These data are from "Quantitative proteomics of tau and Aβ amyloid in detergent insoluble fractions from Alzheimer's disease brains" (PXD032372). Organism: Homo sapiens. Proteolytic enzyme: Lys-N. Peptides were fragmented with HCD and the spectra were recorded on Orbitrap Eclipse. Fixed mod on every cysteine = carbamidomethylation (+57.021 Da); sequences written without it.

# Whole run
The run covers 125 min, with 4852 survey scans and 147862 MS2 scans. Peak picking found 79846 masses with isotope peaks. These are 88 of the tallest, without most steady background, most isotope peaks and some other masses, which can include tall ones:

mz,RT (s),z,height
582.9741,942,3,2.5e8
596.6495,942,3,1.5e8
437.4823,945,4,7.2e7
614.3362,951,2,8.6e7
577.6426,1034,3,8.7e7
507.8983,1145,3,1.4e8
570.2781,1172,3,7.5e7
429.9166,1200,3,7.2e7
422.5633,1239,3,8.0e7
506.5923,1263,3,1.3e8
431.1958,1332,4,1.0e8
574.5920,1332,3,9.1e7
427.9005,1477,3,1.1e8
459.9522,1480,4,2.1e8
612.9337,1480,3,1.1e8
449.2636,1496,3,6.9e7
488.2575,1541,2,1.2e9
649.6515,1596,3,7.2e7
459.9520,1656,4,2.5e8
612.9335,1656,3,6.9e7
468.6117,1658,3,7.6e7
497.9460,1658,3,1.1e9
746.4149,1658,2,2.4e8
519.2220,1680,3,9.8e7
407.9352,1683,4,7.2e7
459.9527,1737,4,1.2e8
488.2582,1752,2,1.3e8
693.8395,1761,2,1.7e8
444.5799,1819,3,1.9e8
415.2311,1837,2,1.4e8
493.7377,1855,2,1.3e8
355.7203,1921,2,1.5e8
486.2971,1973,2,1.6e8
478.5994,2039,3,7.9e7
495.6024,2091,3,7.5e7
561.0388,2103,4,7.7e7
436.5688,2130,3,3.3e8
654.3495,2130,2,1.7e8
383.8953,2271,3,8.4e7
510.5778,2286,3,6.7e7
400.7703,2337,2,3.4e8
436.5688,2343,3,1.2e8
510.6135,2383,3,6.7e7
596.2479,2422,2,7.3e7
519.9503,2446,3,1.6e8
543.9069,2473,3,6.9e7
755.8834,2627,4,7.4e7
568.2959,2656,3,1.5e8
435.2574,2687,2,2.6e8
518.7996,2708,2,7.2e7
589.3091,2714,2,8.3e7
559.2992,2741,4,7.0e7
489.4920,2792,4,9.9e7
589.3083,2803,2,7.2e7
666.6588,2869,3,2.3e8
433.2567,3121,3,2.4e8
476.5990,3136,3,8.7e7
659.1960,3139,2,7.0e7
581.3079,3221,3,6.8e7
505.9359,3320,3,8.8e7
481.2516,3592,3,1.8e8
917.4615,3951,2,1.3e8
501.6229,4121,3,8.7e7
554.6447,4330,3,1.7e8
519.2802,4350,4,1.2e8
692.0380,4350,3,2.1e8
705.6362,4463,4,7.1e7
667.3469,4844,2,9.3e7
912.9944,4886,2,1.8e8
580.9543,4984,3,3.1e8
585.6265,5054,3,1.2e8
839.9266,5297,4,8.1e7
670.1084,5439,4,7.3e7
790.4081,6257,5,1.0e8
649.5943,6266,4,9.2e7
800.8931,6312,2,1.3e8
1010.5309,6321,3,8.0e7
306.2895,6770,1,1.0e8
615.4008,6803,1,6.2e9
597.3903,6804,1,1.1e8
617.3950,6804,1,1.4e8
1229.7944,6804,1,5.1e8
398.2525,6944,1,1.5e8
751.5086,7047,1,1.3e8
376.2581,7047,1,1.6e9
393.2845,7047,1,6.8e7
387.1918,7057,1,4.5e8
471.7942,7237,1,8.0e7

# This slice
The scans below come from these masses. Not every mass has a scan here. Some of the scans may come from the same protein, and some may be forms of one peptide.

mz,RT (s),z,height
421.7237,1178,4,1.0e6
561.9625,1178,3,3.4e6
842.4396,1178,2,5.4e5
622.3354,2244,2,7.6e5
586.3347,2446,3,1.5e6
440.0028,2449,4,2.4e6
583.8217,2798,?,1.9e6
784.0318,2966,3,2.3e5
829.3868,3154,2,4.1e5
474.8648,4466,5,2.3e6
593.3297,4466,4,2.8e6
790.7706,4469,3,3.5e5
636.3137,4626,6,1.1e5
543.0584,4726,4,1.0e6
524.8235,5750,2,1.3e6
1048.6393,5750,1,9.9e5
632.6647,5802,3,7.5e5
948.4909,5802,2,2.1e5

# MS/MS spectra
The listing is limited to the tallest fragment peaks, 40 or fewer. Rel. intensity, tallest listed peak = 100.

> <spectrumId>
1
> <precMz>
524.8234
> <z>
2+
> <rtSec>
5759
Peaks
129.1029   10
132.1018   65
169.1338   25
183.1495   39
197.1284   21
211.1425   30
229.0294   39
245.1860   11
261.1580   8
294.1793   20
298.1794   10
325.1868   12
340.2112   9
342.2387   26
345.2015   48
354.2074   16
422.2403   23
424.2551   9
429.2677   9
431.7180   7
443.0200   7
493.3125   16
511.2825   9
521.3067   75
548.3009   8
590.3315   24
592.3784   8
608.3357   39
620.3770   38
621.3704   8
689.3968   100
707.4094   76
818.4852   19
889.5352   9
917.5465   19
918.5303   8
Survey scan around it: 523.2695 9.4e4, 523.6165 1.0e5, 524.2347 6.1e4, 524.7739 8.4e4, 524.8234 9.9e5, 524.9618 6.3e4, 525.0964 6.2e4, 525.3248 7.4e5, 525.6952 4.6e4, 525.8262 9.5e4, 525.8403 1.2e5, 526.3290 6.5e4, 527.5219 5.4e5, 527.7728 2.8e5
Explained peaks:
y1 132.10
a2 169.13
int PL-CO 183.15
b2 197.13
int PL 211.14
y2 245.19
b3 294.18
int PVQ 325.19
y3 342.24
int PPVQ 422.24
int PVQV 424.26
y4 429.27
a5 493.31
b5 521.31
a6 592.38
int PPVQVS 608.34
b6 620.38
b7-H2O 689.40
b7 707.41
b9 917.55
Potential peptides: {"VPPVQVSPLI": "very strong"}
Source protein: ATP synthase F(0) complex subunit e, mitochondrial (ATP5ME, P56385)

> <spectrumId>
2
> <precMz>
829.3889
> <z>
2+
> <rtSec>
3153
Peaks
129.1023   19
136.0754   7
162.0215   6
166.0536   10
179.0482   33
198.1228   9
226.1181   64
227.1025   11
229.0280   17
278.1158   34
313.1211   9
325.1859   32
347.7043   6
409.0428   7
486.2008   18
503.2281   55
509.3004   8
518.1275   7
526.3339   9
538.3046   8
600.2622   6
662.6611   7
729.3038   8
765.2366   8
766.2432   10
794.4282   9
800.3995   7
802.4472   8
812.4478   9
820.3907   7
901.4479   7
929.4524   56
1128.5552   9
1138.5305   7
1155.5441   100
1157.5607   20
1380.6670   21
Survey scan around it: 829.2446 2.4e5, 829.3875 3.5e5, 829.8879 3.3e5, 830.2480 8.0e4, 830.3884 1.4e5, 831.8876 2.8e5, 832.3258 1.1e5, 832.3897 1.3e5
Explained peaks:
y1 179.05
int PQ-CO 198.12
int PQ 226.12
int EP 227.10
y2 278.12
int PQV 325.19
y4-NH3 486.20
y4 503.23
b5-NH3 509.30
b5 526.33
b8 800.40
precursor-H2O++ 820.39
b9 929.45
b11-NH3 1138.53
b11 1155.54
b13 1380.67
Potential peptides: {"KGLQVGGCEPEPQVC": "strong"}
Source protein: Thimet oligopeptidase (THOP1, P52888)

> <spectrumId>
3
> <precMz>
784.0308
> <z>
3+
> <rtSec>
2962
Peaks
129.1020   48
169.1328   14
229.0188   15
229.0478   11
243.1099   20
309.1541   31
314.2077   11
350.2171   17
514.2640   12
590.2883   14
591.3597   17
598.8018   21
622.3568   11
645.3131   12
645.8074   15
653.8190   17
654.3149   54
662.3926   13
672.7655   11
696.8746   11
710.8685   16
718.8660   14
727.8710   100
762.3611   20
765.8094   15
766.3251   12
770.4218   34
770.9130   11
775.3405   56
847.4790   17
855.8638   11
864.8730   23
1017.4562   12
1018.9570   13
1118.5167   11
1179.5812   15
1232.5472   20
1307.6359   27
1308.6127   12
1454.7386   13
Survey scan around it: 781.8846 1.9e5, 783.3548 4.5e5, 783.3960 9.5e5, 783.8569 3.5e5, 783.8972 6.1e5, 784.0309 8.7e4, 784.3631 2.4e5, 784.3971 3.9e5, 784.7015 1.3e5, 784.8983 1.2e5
Explained peaks:
y3 314.21
y6 622.36
b12++ 672.77
b14++ 765.81
b16-H2O++ 855.86
b16++ 864.87
b19++ 1018.96
Potential peptides: {"KSNSQSDSHDEEVSPTPPNPVV": "weak"}
Source protein: cAMP-dependent protein kinase type I-beta regulatory subunit (PRKAR1B, P31321), if the peptide is right

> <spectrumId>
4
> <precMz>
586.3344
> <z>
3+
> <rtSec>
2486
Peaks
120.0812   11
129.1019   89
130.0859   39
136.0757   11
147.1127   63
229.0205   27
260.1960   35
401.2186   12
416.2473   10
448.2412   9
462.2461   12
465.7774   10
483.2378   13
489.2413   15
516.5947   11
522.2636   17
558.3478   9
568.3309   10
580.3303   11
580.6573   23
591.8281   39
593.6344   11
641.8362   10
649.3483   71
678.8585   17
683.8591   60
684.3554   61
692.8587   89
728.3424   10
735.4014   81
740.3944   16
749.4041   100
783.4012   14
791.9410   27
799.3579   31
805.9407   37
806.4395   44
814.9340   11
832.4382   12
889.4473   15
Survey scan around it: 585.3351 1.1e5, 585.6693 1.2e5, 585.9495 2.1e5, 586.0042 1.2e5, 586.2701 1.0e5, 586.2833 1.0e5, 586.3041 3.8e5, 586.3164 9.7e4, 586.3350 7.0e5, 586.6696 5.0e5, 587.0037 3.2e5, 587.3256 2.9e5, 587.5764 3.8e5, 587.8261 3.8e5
Explained peaks:
y1-H2O 129.10
y1-NH3 130.09
y1 147.11
y2 260.20
precursor-H2O+++ 580.33
precursor-NH3+++ 580.66
b10++ 591.83
b11++ 649.35
b12-H2O++ 683.86
b12-NH3++ 684.36
b12++ 692.86
b13-H2O++ 740.39
b13++ 749.40
b14++ 805.94
y14-NH3++ 806.44
Potential peptides: {"KRIARELAEDDSILK": "strong"}
Source protein: ATP synthase F(0) complex subunit e, mitochondrial (ATP5ME, P56385)

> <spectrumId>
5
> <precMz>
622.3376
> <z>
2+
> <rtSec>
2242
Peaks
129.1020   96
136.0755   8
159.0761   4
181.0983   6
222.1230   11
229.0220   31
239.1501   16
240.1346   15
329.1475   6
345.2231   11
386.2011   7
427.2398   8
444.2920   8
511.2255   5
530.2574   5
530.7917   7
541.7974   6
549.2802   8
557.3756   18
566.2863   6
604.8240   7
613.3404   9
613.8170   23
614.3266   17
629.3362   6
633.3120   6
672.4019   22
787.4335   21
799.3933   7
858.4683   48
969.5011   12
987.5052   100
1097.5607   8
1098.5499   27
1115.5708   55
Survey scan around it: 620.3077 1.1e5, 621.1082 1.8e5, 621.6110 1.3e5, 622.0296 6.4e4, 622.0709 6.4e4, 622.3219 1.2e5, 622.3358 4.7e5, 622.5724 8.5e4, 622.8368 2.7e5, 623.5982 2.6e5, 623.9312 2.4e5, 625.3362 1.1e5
Explained peaks:
b2-H2O 239.15
b2-NH3 240.13
int QEA 329.15
y3 345.22
b3 386.20
y4 444.29
y10-H2O++ 549.28
y5 557.38
precursor-H2O++ 613.34
precursor-NH3++ 613.82
y6 672.40
y7 787.43
y8 858.47
y9-H2O 969.50
y9 987.51
y10-H2O 1097.56
y10-NH3 1098.55
y10 1115.57
Potential peptides: {"KQEADDIVRVA": "very strong"}
Source protein: Laminin subunit gamma-1 (LAMC1, P11047)

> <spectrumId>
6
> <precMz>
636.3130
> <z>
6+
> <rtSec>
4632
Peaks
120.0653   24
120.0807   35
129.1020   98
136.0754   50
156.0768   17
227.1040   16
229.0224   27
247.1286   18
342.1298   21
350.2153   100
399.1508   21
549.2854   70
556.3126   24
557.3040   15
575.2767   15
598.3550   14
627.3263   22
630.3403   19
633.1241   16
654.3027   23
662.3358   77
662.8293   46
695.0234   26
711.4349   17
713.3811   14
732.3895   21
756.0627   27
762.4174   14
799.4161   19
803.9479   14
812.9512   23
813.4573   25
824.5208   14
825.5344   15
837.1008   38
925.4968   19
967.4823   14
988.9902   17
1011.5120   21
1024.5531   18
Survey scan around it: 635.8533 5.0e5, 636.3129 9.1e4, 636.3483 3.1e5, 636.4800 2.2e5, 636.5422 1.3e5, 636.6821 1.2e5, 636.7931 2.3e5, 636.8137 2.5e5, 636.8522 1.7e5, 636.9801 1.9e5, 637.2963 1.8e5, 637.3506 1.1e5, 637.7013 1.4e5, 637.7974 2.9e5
Explained peaks:
Imm-F 120.08
Imm-Y 136.08
int PED 342.13
y6++ 350.22
int PGED 399.15
y10++ 549.29
y12++ 662.34
b16++ 988.99
b8 1011.51
Potential peptides: {"KSKIEDYFPEFARYTTPEDATPEPGEDPRVTRA": "weak"}
Source protein: Guanine nucleotide-binding protein G(s) subunit alpha isoforms short (GNAS, P63092), if the peptide is right

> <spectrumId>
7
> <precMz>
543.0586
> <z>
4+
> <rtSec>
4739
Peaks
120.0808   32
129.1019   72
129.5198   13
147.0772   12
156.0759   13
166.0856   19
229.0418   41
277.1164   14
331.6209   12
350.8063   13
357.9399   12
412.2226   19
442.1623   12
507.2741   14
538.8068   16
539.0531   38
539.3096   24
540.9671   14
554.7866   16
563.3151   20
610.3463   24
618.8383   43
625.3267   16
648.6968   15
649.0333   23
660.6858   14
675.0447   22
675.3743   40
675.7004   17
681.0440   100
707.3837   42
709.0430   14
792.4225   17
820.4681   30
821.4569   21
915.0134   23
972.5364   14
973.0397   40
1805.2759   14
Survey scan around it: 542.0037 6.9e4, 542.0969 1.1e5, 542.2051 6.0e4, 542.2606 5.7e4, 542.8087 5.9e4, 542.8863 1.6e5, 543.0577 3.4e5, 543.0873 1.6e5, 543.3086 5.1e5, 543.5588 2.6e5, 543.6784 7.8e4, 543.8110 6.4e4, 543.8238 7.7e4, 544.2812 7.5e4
Explained peaks:
Imm-F 120.08
y1 147.08
int FE 277.12
precursor-NH3++++ 538.81
precursor-NH3++++ M+1 539.05
y16+++ 610.35
b12++ 618.84
b6 625.33
y17+++ 648.70
y17+++ M+1 649.03
b18+++ 675.04
b13++ 675.37
y18+++ 681.04
y5 707.38
y6 820.47
y16++ 915.01
y17++ 972.54
Potential peptides: {"KPDGVQRGLVGEIIKRFEQ": "strong"}
Source protein: Isoform 3 of Nucleoside diphosphate kinase B (NME2, P22392-2) (or a close relative)

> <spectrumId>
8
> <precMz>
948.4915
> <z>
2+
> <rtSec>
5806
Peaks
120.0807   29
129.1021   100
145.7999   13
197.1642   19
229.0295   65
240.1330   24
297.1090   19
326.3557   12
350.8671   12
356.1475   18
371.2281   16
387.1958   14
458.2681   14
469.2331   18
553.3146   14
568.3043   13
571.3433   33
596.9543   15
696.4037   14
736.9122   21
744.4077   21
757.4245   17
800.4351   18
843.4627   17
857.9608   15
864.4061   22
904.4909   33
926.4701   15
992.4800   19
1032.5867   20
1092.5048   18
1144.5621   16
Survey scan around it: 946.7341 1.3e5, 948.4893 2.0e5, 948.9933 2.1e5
Explained peaks:
Imm-F 120.08
b2-H2O 240.13
y2 297.11
int PEE 356.15
b3 371.23
b4 458.27
b5 571.34
b6 757.42
b13++ 800.44
b14++ 857.96
y7 864.41
b7 904.49
y8 992.48
b8 1032.59
Potential peptides: {"KEISLWFKPEELVDY": "very strong"}
Source protein: Isoform 3 of Nucleoside diphosphate kinase B (NME2, P22392-2) (or a close relative)

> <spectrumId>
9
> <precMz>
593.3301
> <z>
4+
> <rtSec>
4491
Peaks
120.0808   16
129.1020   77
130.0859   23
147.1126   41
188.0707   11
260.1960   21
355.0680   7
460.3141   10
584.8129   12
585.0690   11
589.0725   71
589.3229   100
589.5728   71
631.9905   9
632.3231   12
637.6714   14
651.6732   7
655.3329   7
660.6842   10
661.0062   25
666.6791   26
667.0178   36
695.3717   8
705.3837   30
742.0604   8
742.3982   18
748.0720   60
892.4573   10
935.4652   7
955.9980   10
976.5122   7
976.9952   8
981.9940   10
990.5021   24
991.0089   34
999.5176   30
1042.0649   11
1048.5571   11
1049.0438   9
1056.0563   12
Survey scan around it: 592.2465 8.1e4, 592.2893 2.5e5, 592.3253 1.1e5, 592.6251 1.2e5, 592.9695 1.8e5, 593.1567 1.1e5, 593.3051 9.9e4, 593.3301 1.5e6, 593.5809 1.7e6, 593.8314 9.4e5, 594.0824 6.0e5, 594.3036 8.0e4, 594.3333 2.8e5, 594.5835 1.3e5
Relative to scan 4, this peptide measures about 613.31 Da heavier. Shared peaks include scan 4's y1 and y2. Shifted by that mass, divided by the ion's charge: that scan's b11++ to 956.00 (b16++ here), b12++ to 999.52 (b17++ here), b13++ to 1056.06 (b18++ here).
Explained peaks:
b2-H2O++ 120.08
y1-H2O 129.10
y1-NH3 130.09
y1 147.11
y2 260.20
y4 460.31
precursor-NH3++++ 589.07
precursor-NH3++++ M+1 589.32
precursor-NH3++++ M+2 589.57
b16+++ 637.67
b17+++ 666.68
b17+++ M+1 667.02
y18+++ 705.38
b19+++ 742.06
b6 742.40
y19+++ 748.07
b16++ 956.00
b17-H2O++ 990.50
b17-NH3++ 991.01
b17++ 999.52
y18-H2O++ 1048.56
b18++ 1056.06
Potential peptides: {"KQDELKRIARELAEDDSILK": "strong"}
Source protein: ATP synthase F(0) complex subunit e, mitochondrial (ATP5ME, P56385)

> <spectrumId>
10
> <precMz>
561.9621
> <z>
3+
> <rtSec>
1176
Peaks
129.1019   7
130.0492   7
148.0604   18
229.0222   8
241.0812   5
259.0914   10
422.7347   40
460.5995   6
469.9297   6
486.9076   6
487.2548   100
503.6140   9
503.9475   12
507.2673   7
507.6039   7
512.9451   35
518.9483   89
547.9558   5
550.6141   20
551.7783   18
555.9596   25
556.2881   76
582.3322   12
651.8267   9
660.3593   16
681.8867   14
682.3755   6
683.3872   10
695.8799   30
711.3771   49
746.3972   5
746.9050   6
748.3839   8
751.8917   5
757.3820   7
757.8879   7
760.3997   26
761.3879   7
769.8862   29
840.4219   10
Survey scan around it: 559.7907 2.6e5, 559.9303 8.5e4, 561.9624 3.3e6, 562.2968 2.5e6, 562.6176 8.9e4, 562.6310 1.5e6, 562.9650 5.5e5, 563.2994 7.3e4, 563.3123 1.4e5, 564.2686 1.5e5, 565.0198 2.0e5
Explained peaks:
y1-H2O 130.05
y1 148.06
y2-H2O 259.09
y7++ 422.73
y8++ 487.25
y9++ 551.78
precursor-H2O+++ 555.96
precursor-NH3+++ 556.29
b5 582.33
b11-NH3++ 660.36
a6 683.39
b12-NH3++ 695.88
b6 711.38
b13-NH3++ 760.40
y13-NH3++ 769.89
b7 840.42
Potential peptides: {"KPRAEEERRIAAEE": "strong"}
Source protein: ATP synthase F(0) complex subunit e, mitochondrial (ATP5ME, P56385)

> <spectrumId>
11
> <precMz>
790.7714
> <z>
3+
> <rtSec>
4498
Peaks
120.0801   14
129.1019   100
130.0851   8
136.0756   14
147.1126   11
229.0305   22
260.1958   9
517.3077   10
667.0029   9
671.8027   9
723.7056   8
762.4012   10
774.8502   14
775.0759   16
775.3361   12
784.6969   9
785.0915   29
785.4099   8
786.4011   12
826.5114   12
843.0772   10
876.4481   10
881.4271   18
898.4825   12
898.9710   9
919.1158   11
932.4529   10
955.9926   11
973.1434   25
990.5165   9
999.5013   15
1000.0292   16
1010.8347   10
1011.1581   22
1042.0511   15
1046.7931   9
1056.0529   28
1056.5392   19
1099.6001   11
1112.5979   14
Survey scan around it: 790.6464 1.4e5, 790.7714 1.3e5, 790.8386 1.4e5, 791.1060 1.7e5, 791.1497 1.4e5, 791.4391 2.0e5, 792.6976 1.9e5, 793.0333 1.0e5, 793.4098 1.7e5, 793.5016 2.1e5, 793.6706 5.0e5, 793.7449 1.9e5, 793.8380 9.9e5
Same neutral mass as scan 9, at another charge and at about the same time. Recurring here: scan 9's b16++, b17++, b18++, y1 and y2.
Explained peaks:
b2-H2O++ 120.08
y1-H2O 129.10
y1-NH3 130.09
y1 147.11
y2 260.20
precursor-NH3+++ 785.09
b15++ 898.48
b16++ 955.99
b17-H2O++ 990.52
b17++ 999.50
b18++ 1056.05
b19++ 1112.60
Potential peptides: {"KQDELKRIARELAEDDSILK": "strong"}
Source protein: ATP synthase F(0) complex subunit e, mitochondrial (ATP5ME, P56385)

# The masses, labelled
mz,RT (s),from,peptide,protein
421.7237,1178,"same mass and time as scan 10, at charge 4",KPRAEEERRIAAEE,ATP5ME
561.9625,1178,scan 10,KPRAEEERRIAAEE,ATP5ME
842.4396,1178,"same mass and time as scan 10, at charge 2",KPRAEEERRIAAEE,ATP5ME
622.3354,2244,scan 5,KQEADDIVRVA,LAMC1
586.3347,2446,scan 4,KRIARELAEDDSILK,ATP5ME
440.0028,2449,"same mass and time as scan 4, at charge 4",KRIARELAEDDSILK,ATP5ME
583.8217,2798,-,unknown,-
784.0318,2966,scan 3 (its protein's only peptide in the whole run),KSNSQSDSHDEEVSPTPPNPVV (uncertain),"PRKAR1B, if the peptide is right (rests on one peptide)"
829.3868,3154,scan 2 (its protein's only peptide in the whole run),KGLQVGGCEPEPQVC,THOP1 (rests on one peptide)
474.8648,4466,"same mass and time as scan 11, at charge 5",KQDELKRIARELAEDDSILK,ATP5ME
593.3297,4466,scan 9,KQDELKRIARELAEDDSILK,ATP5ME
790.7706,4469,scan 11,KQDELKRIARELAEDDSILK,ATP5ME
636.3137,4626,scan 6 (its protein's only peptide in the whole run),KSKIEDYFPEFARYTTPEDATPEPGEDPRVTRA (uncertain),"GNAS, if the peptide is right (rests on one peptide)"
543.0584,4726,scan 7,KPDGVQRGLVGEIIKRFEQ,NME2 (or a close relative)
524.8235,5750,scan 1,VPPVQVSPLI,ATP5ME
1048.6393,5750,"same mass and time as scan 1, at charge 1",VPPVQVSPLI,ATP5ME
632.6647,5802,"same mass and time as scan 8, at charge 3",KEISLWFKPEELVDY,NME2 (or a close relative)
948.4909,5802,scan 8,KEISLWFKPEELVDY,NME2 (or a close relative)

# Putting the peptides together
- Scans 1, 4, 9, 10 and 11: 4 peptides of ATP synthase F(0) complex subunit e, mitochondrial (ATP5ME, P56385). These scans cover residues 2-11, 34-47 and 50-69 of its 69 residues.
- Scans 7 and 8: 2 peptides of Isoform 3 of Nucleoside diphosphate kinase B (NME2, P22392-2). These scans cover residues 12-30 and 243-257 of its 267 residues. Each could also come from a close relative.